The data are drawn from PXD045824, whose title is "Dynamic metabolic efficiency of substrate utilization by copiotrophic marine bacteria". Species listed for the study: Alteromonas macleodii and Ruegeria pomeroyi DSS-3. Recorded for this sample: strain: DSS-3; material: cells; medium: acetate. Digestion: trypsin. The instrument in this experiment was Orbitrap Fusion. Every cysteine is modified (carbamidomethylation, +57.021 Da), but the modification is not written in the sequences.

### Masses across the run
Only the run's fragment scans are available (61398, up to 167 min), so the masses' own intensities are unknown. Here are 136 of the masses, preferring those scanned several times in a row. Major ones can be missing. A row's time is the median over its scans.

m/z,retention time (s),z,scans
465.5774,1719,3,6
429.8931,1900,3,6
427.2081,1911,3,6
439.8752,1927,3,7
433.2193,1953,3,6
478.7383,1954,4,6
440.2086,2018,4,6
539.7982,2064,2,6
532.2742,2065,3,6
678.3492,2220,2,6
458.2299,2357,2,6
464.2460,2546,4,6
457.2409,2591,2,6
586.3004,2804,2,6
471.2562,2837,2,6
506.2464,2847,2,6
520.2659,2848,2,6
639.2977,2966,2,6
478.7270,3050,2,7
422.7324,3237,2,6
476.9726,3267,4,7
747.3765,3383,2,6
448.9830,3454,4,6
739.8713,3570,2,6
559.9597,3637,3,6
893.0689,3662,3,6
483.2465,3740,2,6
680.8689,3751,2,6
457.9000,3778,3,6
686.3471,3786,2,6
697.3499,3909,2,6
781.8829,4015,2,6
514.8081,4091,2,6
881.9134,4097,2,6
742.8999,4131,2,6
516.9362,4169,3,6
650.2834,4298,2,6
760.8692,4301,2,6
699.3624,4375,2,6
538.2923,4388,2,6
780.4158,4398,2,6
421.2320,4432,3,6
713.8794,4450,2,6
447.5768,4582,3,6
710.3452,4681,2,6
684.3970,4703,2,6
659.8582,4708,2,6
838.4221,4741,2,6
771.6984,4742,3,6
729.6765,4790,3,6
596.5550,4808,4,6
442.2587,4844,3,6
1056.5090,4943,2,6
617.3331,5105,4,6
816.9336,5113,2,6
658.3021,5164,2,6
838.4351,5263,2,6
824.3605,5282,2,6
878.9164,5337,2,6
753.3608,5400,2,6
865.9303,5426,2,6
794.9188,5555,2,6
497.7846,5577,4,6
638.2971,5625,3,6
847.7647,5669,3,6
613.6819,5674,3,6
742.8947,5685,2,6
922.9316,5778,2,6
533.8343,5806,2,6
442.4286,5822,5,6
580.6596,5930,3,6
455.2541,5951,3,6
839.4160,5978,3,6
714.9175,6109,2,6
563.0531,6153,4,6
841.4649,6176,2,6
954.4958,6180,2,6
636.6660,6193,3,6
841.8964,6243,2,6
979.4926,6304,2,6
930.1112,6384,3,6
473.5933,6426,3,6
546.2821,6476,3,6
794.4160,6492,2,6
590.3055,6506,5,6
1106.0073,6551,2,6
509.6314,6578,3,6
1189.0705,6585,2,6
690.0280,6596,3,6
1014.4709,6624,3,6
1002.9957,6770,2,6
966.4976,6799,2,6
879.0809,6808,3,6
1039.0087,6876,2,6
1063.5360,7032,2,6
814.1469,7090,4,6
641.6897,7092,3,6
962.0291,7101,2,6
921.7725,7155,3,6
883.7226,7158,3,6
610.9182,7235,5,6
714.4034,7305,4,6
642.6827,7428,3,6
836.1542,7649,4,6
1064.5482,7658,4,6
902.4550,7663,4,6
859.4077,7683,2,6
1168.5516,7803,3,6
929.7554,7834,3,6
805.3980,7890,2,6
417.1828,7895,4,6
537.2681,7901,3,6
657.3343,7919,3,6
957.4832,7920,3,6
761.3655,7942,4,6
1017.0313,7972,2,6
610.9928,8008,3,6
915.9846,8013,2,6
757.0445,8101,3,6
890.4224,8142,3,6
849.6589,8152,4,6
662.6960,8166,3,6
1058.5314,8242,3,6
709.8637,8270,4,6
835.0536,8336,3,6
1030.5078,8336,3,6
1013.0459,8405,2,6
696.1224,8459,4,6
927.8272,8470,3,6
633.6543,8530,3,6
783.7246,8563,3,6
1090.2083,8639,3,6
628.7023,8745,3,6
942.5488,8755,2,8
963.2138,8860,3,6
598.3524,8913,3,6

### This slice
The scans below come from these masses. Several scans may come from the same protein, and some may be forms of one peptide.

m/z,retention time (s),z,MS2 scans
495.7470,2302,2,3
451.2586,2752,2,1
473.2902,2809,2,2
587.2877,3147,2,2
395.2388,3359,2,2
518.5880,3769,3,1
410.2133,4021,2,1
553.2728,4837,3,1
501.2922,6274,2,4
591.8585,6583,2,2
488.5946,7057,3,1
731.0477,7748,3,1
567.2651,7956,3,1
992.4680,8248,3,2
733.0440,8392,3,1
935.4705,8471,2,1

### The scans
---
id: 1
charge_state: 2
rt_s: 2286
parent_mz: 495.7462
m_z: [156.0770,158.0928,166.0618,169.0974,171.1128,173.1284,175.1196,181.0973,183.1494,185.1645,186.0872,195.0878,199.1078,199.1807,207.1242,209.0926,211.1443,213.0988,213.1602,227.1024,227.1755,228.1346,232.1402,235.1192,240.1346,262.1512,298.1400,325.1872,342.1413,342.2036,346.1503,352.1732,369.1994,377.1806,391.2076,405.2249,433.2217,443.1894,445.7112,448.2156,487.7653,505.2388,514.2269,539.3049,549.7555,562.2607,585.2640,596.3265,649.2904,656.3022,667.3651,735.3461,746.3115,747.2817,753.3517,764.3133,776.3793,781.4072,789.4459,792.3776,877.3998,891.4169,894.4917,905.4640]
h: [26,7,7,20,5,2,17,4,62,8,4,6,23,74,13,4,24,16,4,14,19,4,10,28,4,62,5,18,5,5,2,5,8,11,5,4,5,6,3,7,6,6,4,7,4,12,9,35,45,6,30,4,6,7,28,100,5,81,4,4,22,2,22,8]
Fragment assignments: 175.1196 = y1 +R, 262.1512 = y2 +S, 377.1806 = y3 +D, 448.2156 = y4 +A, 562.2607 = y5 +N, 649.2904 = y6 +S, 764.3133 = y7 +D, 877.3998 = y8 +L, 227.1755 = b2 +LL, 342.2036 = b3 +D, 158.0928 = y1-NH3, 746.3115 = y7-H2O, 747.2817 = y7-NH3, 199.1807 = a2
Ranking:
1. LLDSNADSR (99%)
Protein: Adenylate/guanylate cyclase (SPO0688, Q5LVL2)
Apparently also in the isolation window: APEPTPHPAAATEGH, 3+, precursor 494.90. Ions: 156.0770 = y1, 169.0974 = b2, 213.0988 = y2, 298.1400 = b3, 342.1413 = y3, 443.1894 = y4, 514.2269 = y5, 585.2640 = y6, 656.3022 = y7, 753.3517 = y8

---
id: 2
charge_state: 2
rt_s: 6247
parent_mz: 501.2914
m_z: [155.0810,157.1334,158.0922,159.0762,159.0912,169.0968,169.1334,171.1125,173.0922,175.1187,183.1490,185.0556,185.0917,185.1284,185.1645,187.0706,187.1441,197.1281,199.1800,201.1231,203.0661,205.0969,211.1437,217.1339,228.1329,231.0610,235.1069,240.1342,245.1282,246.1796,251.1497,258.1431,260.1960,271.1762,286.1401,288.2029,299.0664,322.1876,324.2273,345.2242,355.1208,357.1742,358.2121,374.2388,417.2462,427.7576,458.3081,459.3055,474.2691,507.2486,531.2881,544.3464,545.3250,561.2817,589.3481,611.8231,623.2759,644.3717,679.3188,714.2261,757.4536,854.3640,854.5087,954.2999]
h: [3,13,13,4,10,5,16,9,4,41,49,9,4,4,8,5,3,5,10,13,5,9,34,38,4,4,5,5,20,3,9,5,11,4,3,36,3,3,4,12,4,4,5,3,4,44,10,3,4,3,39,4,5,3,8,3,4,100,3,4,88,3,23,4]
Fragment assignments: 175.1187 = y1 +R, 288.2029 = y2 +L, 417.2462 = y3 +E, 531.2881 = y4 +N, 644.3717 = y5 +L, 757.4536 = y6 +L, 854.5087 = y7 +P, 427.7576 = y7++, 245.1282 = b2 +FP, 358.2121 = b3 +L, 158.0922 = y1-NH3, 271.1762 = y2-NH3, 217.1339 = a2, 183.1490 = int(PL-CO), 211.1437 = int(PL), 228.1329 = int(LN), 324.2273 = int(PLL), 357.1742 = int(LNE)
Ranking:
1. FPLLNELR (99%)
Protein: Adenylate/guanylate cyclase (SPO0688, Q5LVL2)

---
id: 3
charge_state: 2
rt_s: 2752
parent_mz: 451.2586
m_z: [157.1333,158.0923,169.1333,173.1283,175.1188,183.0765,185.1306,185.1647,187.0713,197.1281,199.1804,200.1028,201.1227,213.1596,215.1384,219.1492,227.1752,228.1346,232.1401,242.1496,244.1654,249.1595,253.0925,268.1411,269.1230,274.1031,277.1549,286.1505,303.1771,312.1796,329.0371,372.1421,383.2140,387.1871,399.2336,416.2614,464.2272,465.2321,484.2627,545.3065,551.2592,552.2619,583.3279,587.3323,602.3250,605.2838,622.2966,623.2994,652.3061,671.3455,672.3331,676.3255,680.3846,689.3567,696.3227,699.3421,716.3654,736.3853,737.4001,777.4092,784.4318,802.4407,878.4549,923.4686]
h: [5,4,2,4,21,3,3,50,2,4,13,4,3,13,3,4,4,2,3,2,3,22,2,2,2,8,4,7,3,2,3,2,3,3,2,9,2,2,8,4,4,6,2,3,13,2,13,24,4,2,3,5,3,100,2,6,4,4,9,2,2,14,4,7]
Fragment assignments: 175.1188 = y1 +R, 303.1771 = y2 +Q, 416.2614 = y3 +I, 545.3065 = y4 +E, 602.3250 = y5 +G, 689.3567 = y6 +S, 802.4407 = y7 +L, 213.1596 = b2 +VL, 158.0923 = y1-NH3, 286.1505 = y2-NH3, 399.2336 = y3-NH3, 671.3455 = y6-H2O, 672.3331 = y6-NH3, 784.4318 = y7-H2O, 185.1647 = a2, 173.1283 = int(LS-CO), 187.0713 = int(GE), 201.1227 = int(LS), 242.1496 = int(IQ), 274.1031 = int(SGE), 387.1871 = int(LSGE)
Ranking:
1. VLSGEIQR (99%)
Protein: Adenylate/guanylate cyclase (SPO0688, Q5LVL2)
Apparently also in the isolation window: IIAQGEGPVTAHR, 3+, precursor 450.25. Ions: 227.1752 = b2, 312.1796 = y2, 383.2140 = y3, 484.2627 = y4, 583.3279 = y5, 680.3846 = y6, 737.4001 = y7, 923.4686 = y9

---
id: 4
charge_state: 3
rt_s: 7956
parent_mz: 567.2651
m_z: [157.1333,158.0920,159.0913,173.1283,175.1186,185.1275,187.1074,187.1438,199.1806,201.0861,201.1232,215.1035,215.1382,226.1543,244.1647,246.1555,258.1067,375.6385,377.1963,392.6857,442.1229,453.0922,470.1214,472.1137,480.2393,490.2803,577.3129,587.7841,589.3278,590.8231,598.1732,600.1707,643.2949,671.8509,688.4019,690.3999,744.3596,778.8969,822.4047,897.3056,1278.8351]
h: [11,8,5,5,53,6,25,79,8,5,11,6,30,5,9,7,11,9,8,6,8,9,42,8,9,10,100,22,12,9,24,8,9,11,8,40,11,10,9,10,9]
Fragment assignments: no assignments
Ranking: no peptide assigned

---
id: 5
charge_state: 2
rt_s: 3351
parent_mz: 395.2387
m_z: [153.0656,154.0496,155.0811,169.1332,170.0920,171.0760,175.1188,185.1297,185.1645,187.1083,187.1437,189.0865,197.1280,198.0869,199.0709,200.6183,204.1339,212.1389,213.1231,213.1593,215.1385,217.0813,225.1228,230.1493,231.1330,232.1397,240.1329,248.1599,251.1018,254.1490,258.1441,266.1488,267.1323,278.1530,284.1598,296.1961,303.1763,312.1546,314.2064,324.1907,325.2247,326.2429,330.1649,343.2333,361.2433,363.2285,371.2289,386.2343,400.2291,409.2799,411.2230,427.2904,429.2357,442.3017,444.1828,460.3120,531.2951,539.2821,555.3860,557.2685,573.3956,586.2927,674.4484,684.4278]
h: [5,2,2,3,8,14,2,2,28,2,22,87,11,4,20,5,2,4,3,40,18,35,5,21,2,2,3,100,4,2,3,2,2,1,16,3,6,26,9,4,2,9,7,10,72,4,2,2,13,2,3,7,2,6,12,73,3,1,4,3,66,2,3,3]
Fragment assignments: 248.1599 = y2 +TK, 361.2433 = y3 +L, 460.3120 = y4 +V, 573.3956 = y5 +L, 674.4484 = y6 +T, 217.0813 = b2 +DT, 330.1649 = b3 +L, 429.2357 = b4 +V, 230.1493 = y2-H2O, 231.1330 = y2-NH3, 343.2333 = y3-H2O, 442.3017 = y4-H2O, 555.3860 = y5-H2O, 199.0709 = b2-H2O, 312.1546 = b3-H2O, 411.2230 = b4-H2O, 189.0865 = a2, 386.2343 = parent-H2O++, 185.1645 = int(LV-CO), 187.1437 = int(TL-CO), 197.1280 = int(TL-H2O), 213.1593 = int(LV), 215.1385 = int(TL), 296.1961 = int(TLV-H2O), 314.2064 = int(TLV), 326.2429 = int(LVL), 427.2904 = int(TLVL)
Ranking:
1. DTLVLTK (99%)
Protein: Large ribosomal subunit protein uL4 (rplD, Q5LLU7)
Apparently also in the isolation window: LKEIIGEPAGR, 3+, precursor 394.90. Ions: 175.1188 = y1, 232.1397 = y2, 303.1763 = y3, 371.2289 = b3, 400.2291 = y4, 586.2927 = y6

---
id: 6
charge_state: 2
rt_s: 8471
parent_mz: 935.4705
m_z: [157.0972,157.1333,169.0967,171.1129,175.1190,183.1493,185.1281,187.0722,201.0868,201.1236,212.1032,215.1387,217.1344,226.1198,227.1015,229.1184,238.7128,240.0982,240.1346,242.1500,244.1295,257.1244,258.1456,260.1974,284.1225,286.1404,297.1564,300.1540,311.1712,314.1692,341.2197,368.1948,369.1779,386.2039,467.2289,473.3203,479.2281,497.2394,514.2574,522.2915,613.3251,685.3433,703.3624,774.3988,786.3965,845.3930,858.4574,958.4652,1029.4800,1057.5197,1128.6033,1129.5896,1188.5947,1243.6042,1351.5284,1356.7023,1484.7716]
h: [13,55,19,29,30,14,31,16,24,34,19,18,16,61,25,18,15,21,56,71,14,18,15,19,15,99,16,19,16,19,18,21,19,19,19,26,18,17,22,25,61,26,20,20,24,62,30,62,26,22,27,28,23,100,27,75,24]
Fragment assignments: 260.1974 = y2 +LK, 522.2915 = y4 +FD, 685.3433 = y5 +Y, 845.3930 = y6 +C, 958.4652 = y7 +L, 1057.5197 = y8 +V, 1243.6042 = y10 +DA, 1356.7023 = y11 +I, 1484.7716 = y12 +Q, 258.1456 = b3 +GSL, 386.2039 = b4 +Q, 514.2574 = b5 +Q, 240.1346 = b3-H2O, 368.1948 = b4-H2O, 369.1779 = b4-NH3, 497.2394 = b5-NH3, 286.1404 = int(DAV), 300.1540 = int(IDA)
Ranking:
1. GSLQQIDAVLCYFDLK (99%)
Protein: Adenylate/guanylate cyclase (SPO0688, Q5LVL2)

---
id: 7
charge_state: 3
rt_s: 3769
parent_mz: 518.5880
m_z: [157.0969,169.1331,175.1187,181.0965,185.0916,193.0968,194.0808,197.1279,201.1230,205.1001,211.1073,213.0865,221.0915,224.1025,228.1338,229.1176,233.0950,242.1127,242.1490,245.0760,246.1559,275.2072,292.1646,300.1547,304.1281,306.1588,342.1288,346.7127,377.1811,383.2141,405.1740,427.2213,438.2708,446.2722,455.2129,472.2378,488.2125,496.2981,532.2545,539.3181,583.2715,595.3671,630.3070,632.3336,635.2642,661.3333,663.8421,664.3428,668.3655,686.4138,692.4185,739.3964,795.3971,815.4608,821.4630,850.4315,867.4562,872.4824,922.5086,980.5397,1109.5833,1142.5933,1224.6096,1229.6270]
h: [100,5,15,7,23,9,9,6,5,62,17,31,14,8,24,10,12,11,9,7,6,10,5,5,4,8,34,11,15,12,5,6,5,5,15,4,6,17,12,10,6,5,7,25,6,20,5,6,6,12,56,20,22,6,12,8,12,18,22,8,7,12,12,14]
Fragment assignments: no assignments
Ranking: no reliable match
Part of the spectrum fits: VQPSGYTEPVLHAR, 3+, precursor 518.61. Ions: 175.1187 = y1, 228.1338 = b2, 246.1559 = y2, 383.2141 = y3, 496.2981 = y4, 595.3671 = y5, 692.4185 = y6, 821.4630 = y7, 922.5086 = y8, 1142.5933 = y10, 1229.6270 = y11

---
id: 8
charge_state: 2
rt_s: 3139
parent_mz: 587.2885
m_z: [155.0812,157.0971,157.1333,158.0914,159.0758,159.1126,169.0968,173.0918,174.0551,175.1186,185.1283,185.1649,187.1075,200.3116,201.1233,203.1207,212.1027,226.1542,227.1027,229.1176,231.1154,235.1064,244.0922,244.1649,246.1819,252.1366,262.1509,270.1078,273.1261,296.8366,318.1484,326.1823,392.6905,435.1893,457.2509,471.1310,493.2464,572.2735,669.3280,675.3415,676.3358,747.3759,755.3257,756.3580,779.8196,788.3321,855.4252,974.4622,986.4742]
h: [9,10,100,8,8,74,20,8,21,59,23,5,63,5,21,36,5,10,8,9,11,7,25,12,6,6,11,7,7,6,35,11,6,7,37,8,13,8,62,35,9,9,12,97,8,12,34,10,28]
Fragment assignments: no assignments
Ranking: unidentified

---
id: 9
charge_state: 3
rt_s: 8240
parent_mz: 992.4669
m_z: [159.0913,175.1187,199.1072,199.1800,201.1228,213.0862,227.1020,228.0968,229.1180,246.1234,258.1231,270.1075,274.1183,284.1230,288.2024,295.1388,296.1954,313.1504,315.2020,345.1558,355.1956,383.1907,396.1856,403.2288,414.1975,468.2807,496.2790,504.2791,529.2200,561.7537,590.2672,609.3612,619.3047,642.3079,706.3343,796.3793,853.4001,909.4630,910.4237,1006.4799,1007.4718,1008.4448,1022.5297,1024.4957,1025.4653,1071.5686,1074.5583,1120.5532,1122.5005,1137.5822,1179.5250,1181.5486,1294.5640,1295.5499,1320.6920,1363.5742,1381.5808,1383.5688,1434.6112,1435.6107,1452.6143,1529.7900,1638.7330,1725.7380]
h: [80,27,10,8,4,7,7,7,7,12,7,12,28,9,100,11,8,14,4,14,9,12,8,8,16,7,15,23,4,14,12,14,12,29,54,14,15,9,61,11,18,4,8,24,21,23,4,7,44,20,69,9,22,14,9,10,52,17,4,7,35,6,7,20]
Fragment assignments: 175.1187 = y1 +R, 288.2024 = y2 +L, 403.2288 = y3 +D, 504.2791 = y4 +T, 619.3047 = y5 +D, 706.3343 = y6 +S, 853.4001 = y7 +F, 910.4237 = y8 +G, 1025.4653 = y9 +D, 1122.5005 = y10 +P, 561.7537 = y10++, 1179.5250 = y11 +G, 590.2672 = y11++, 1294.5640 = y12 +D, 1381.5808 = y13 +S, 1452.6143 = y14 +A, 1725.7380 = y16 +SW, 229.1180 = b2 +ID, 642.3079 = b6, 1024.4957 = b10, 1137.5822 = b11 +L, 345.1558 = y6-NH3++, 1363.5742 = y13-H2O, 1434.6112 = y14-H2O, 1435.6107 = y14-NH3, 1006.4799 = b10-H2O, 1007.4718 = b10-NH3, 1120.5532 = b11-NH3, 201.1228 = a2, 199.1072 = int(PT), 213.0862 = int(DP), 227.1020 = int(PE), 246.1234 = int(SW-CO), 258.1231 = int(WA), 270.1075 = int(DGP), 274.1183 = int(SW), 284.1230 = int(PEG), 295.1388 = int(PTN-H2O), 313.1504 = int(PTN), 383.1907 = int(PEGV), 414.1975 = int(PTNT), 496.2790 = int(PEGVL), 609.3612 = int(PEGVLI), 159.0913 = immonium W
Ranking:
1. IDPTNTPEGVLISWASDGPDGFSDTDLR (99%)
Protein: Adenylate/guanylate cyclase (SPO0688, Q5LVL2)

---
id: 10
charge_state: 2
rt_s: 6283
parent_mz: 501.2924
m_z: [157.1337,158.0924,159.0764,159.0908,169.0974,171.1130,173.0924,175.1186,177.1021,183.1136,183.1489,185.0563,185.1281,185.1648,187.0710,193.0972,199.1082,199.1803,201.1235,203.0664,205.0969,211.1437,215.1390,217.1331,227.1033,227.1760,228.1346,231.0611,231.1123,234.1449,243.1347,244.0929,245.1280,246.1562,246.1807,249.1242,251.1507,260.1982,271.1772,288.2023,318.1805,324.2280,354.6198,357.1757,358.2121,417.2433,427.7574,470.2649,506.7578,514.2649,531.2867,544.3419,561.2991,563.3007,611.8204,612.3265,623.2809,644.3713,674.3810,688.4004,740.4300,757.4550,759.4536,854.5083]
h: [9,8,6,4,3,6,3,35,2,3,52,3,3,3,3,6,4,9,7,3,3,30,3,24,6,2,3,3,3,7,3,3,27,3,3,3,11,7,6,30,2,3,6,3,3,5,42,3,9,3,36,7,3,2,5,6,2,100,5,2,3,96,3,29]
Same precursor as scan 2. Recurring here: that scan's y1, y2, y3, y4, y5, y6, y7 and y7++.
Fragment assignments: 175.1186 = y1 +R, 288.2023 = y2 +L, 417.2433 = y3 +E, 531.2867 = y4 +N, 644.3713 = y5 +L, 757.4550 = y6 +L, 854.5083 = y7 +P, 427.7574 = y7++, 245.1280 = b2 +FP, 358.2121 = b3 +L, 158.0924 = y1-NH3, 271.1772 = y2-NH3, 514.2649 = y4-NH3, 740.4300 = y6-NH3, 217.1331 = a2, 183.1489 = int(PL-CO), 199.1803 = int(LL-CO), 211.1437 = int(PL), 215.1390 = int(EL-CO), 227.1760 = int(LL), 228.1346 = int(LN), 243.1347 = int(EL), 244.0929 = int(NE), 324.2280 = int(PLL), 357.1757 = int(LNE)
Ranking:
1. FPLLNELR (99%)
Protein: Adenylate/guanylate cyclase (SPO0688, Q5LVL2)

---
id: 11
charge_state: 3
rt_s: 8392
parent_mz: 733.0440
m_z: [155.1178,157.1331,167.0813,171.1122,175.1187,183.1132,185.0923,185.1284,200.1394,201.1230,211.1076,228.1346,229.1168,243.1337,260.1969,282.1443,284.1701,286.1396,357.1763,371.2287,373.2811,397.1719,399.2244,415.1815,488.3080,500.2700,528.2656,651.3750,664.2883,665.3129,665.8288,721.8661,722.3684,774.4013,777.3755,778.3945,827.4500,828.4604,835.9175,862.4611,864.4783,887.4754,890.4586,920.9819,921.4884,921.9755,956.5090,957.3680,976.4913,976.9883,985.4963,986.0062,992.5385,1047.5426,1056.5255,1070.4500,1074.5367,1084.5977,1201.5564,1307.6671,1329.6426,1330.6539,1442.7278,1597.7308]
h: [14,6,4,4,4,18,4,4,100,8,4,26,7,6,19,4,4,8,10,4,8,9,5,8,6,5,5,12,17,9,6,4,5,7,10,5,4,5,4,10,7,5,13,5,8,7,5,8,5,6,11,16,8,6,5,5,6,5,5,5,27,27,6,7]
Fragment assignments: 260.1969 = y2 +LK, 373.2811 = y3 +I, 488.3080 = y4 +D, 651.3750 = y5 +Y, 864.4783 = y7 +NV, 992.5385 = y9 +GA, 1307.6671 = y12 +PSM, 835.9175 = y15++ +D(na)IL, 920.9819 = y17++ +GL, 985.4963 = y18++ +E, 228.1346 = b2 +NI, 357.1763 = b3 +E, 664.2883 = b6 +GLD(na), 777.3755 = b7 +I, 890.4586 = b8 +L, 1074.5367 = b10 +PS, 976.4913 = y18-H2O++, 976.9883 = y18-NH3++, 211.1076 = b2-NH3, 397.1719 = b4-NH3, 1056.5255 = b10-H2O, 200.1394 = a2, 862.4611 = a8, 167.0813 = int(PS-H2O), 171.1122 = int(GL), 185.0923 = int(PS), 201.1230 = int(DI-CO), 229.1168 = int(DI), 243.1337 = int(IE), 921.4884 = y17++ isotope, 986.0062 = y18++ isotope
Ranking:
1. NIEGLDILPSMGANVYDILK, carrying a sodium ion in place of a proton (+21.982 Da) at an undetermined site (90%)
Protein: Large ribosomal subunit protein uL4 (rplD, Q5LLU7)

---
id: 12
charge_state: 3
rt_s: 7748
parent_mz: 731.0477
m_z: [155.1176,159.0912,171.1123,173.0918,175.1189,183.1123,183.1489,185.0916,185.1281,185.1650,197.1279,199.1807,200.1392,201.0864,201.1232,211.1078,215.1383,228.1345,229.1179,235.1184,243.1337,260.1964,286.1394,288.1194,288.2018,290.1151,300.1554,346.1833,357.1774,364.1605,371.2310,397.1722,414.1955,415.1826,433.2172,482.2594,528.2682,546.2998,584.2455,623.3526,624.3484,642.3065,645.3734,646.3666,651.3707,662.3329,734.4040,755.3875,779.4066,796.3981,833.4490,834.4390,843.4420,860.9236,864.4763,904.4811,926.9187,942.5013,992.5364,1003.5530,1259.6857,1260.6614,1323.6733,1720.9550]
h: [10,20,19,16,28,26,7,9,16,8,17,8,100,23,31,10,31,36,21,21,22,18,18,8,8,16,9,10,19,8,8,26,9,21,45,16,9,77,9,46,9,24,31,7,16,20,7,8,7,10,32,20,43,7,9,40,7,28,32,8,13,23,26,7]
Relative to scan 11, this peptide measures about 5.99 Da lighter. Recurring here: that scan's b2, b3, y2, y5, y7 and y9.
Fragment assignments: 260.1964 = y2 +LK, 651.3707 = y5 +YDI, 864.4763 = y7 +NV, 992.5364 = y9 +GA, 1323.6733 = y12 +PSM(ox), 662.3329 = y12++, 228.1345 = b2 +NI, 357.1774 = b3 +E, 414.1955 = b4 +G, 642.3065 = b6 +LD, 755.3875 = b7 +I, 211.1078 = b2-NH3, 397.1722 = b4-NH3, 200.1392 = a2, 286.1394 = int(GLD), 300.1554 = int(IEG), 415.1826 = int(EGLD)
Ranking:
1. NIEGLDILPSM(ox)GANVYDILK (99%)
Protein: Large ribosomal subunit protein uL4 (rplD, Q5LLU7)

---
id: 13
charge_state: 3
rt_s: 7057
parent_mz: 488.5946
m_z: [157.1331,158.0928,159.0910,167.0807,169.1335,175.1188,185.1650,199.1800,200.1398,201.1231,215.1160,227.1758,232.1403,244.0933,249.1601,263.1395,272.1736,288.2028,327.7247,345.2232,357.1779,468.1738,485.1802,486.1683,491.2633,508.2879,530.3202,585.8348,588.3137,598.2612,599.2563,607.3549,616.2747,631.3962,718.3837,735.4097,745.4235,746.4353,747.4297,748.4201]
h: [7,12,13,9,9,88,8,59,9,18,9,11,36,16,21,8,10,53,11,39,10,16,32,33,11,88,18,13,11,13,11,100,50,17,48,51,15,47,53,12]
Fragment assignments: 175.1188 = y1 +R, 232.1403 = y2 +G, 345.2232 = y3 +L, 508.2879 = y4 +Y, 607.3549 = y5 +V, 735.4097 = y6 +Q, 616.2747 = b6, 158.0928 = y1-NH3, 215.1160 = y2-NH3, 491.2633 = y4-NH3, 718.3837 = y6-NH3, 485.1802 = b5-H2O, 486.1683 = b5-NH3, 598.2612 = b6-H2O, 199.1800 = int(LL-CO), 227.1758 = int(LL), 244.0933 = int(AGD), 263.1395 = int(VY), 357.1779 = int(AGDL)
Ranking:
1. QMAGDLLQVYLGR (99%)
Protein: Adenylate/guanylate cyclase (SPO0688, Q5LVL2)

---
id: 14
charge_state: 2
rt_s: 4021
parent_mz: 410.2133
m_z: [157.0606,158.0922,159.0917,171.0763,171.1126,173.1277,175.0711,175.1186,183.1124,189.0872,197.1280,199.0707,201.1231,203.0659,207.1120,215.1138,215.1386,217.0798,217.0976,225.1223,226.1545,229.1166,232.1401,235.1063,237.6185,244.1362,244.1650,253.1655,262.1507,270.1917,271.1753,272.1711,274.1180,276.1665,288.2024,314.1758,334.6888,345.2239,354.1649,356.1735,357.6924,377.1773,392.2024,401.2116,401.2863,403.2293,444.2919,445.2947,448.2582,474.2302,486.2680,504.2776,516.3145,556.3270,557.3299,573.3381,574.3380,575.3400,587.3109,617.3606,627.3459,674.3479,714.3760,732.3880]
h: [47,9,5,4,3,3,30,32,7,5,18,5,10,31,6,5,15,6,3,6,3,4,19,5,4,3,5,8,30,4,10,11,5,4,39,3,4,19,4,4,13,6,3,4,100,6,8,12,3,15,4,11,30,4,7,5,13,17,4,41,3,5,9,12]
Fragment assignments: 288.2024 = y2 +RL, 401.2863 = y3 +L, 516.3145 = y4 +D, 617.3606 = y5 +T, 732.3880 = y6 +D, 203.0659 = b2 +SD, 270.1917 = y2-H2O, 271.1753 = y2-NH3, 714.3760 = y6-H2O, 357.6924 = y6-H2O++, 175.0711 = a2, 401.2116 = parent-H2O++, 189.0872 = int(DT-CO), 199.0707 = int(DT-H2O), 201.1231 = int(DL-CO), 217.0798 = int(DT), 229.1166 = int(DL), 486.2680 = int(TDLR)
Ranking:
1. SDTDLRL (90%)
2. SEVTDLR (5%)
The fragments do not clearly separate these candidates.
Protein: Adenylate/guanylate cyclase (SPO0688, Q5LVL2)

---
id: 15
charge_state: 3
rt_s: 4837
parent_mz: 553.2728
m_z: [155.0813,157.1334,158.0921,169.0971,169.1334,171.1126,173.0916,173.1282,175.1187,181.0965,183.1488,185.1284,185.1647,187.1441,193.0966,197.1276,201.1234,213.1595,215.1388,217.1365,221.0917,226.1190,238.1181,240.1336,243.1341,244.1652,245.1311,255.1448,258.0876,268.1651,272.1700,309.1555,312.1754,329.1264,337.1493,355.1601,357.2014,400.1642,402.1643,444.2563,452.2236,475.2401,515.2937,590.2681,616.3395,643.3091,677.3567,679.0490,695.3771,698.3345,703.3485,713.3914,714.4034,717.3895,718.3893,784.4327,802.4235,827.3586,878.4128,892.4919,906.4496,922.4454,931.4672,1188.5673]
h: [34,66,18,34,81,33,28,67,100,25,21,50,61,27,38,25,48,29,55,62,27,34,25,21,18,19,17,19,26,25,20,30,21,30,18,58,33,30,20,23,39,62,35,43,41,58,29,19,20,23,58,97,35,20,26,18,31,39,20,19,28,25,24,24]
Fragment assignments: 175.1187 = y1 +R, 312.1754 = y2 +H, 475.2401 = y3 +Y, 590.2681 = y4 +D, 703.3485 = y5 +L, 802.4235 = y6 +V, 931.4672 = y7 +E, 1188.5673 = y10 +GAE, 643.3091 = y11++ +P, 245.1311 = b2 +LM, 158.0921 = y1-NH3, 698.3345 = y12-H2O++, 452.2236 = b4-H2O, 217.1365 = a2, 226.1190 = int(PGA), 355.1601 = int(PGAE)
Ranking:
1. LMQPGAEEVLDYHR (99%)
Protein: Abasic site processing protein (SPO2901, Q5LPE7)

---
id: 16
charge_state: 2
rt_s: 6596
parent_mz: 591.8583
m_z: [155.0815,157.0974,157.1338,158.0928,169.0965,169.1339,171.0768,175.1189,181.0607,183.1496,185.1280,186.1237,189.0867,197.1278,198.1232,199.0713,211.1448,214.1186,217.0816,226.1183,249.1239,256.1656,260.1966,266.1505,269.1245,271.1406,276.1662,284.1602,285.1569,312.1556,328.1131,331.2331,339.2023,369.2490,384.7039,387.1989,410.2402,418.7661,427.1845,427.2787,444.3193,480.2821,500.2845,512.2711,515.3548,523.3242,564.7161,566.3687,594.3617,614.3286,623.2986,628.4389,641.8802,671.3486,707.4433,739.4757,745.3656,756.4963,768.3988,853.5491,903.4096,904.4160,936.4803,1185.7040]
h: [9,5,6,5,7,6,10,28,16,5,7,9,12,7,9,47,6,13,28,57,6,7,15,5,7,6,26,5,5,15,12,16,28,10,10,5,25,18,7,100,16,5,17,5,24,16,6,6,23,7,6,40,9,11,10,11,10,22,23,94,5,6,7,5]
Fragment assignments: 260.1966 = y2 +LK, 331.2331 = y3 +A, 444.3193 = y4 +L, 515.3548 = y5 +A, 628.4389 = y6 +L, 756.4963 = y7 +Q, 853.5491 = y8 +P, 427.2787 = y8++, 217.0816 = b2 +ES, 739.4757 = y7-NH3, 418.7661 = y8-NH3++, 199.0713 = b2-H2O, 312.1556 = b3-H2O, 189.0867 = a2, 157.1338 = int(LA-CO), 183.1496 = int(LP-CO), 185.1280 = int(LA), 198.1232 = int(PQ-CO), 211.1448 = int(LP), 226.1183 = int(PQ), 256.1656 = int(ALA), 339.2023 = int(LPQ), 369.2490 = int(LALA), 410.2402 = int(PQLA), 523.3242 = int(PQLAL), 594.3617 = int(PQLALA)
Ranking:
1. ESLPQLALALK (99%)
Protein: Adenylate/guanylate cyclase (SPO0688, Q5LVL2)

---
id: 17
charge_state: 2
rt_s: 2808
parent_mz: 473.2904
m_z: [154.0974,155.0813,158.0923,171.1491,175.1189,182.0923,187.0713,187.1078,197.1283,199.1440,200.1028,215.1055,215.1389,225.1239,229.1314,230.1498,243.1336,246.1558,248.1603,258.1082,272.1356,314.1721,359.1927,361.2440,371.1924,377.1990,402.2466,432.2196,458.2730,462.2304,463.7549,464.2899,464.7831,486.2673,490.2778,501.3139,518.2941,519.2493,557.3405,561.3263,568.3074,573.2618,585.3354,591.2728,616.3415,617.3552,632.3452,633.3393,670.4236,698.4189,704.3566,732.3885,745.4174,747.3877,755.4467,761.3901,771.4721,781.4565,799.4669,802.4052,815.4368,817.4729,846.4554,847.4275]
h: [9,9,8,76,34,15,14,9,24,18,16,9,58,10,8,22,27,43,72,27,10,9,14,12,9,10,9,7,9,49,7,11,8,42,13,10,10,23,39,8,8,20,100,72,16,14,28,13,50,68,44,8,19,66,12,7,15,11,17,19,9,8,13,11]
Compared with scan 5, this peptide measures about 156.10 Da heavier. Shared peaks include that scan's y2 and y3. Shifted by that mass: scan 5's b3 to 486.2673 (b4 here), b4 to 585.3354 (b5 here).
Fragment assignments: 248.1603 = y2 +TK, 361.2440 = y3 +L, 272.1356 = b2 +RD, 486.2673 = b4 +TL, 585.3354 = b5 +V, 698.4189 = b6 +L, 799.4669 = b7 +T, 230.1498 = y2-H2O, 568.3074 = b5-NH3, 781.4565 = b7-H2O, 458.2730 = a4, 557.3405 = a5, 670.4236 = a6, 771.4721 = a7
Ranking:
1. RDTLVLTK (99%)
Protein: Large ribosomal subunit protein uL4 (rplD, Q5LLU7)
Apparently also in the isolation window: VVDAALETK, 2+, precursor 473.27. Ions: 199.1440 = b2, 314.1721 = b3, 561.3263 = y5, 747.3877 = y7, 846.4554 = y8

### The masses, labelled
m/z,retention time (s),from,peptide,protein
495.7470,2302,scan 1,LLDSNADSR,Adenylate/guanylate cyclase (Q5LVL2)
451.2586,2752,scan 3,VLSGEIQR,Adenylate/guanylate cyclase (Q5LVL2)
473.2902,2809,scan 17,RDTLVLTK,rplD
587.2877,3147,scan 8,unknown,-
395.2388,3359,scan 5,DTLVLTK,rplD
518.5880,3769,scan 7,unknown,-
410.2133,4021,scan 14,SDTDLRL,Adenylate/guanylate cyclase (Q5LVL2)
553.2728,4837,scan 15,LMQPGAEEVLDYHR,Abasic site processing protein (Q5LPE7)
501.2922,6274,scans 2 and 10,FPLLNELR,Adenylate/guanylate cyclase (Q5LVL2)
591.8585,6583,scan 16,ESLPQLALALK,Adenylate/guanylate cyclase (Q5LVL2)
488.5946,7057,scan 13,QMAGDLLQVYLGR,Adenylate/guanylate cyclase (Q5LVL2)
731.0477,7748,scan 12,NIEGLDILPSM(ox)GANVYDILK,rplD
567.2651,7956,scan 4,unknown,-
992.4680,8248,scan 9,IDPTNTPEGVLISWASDGPDGFSDTDLR,Adenylate/guanylate cyclase (Q5LVL2)
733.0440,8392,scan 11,"NIEGLDILPSMGANVYDILK, carrying a sodium ion in place of a proton (+21.982 Da) at an undetermined site",rplD
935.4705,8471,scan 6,GSLQQIDAVLCYFDLK,Adenylate/guanylate cyclase (Q5LVL2)

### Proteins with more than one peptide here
- Scans 1, 2, 3, 6, 9, 10, 13, 14 and 16: 8 peptides of Adenylate/guanylate cyclase (SPO0688, Q5LVL2). These scans cover residues 112-128, 151-179, 182-192, 198-210 and 216-239 of its 415 residues.
- Scans 5, 11, 12 and 17: 3 peptides of Large ribosomal subunit protein uL4 (rplD, Q5LLU7). These scans cover residues 167-194 of its 205 residues.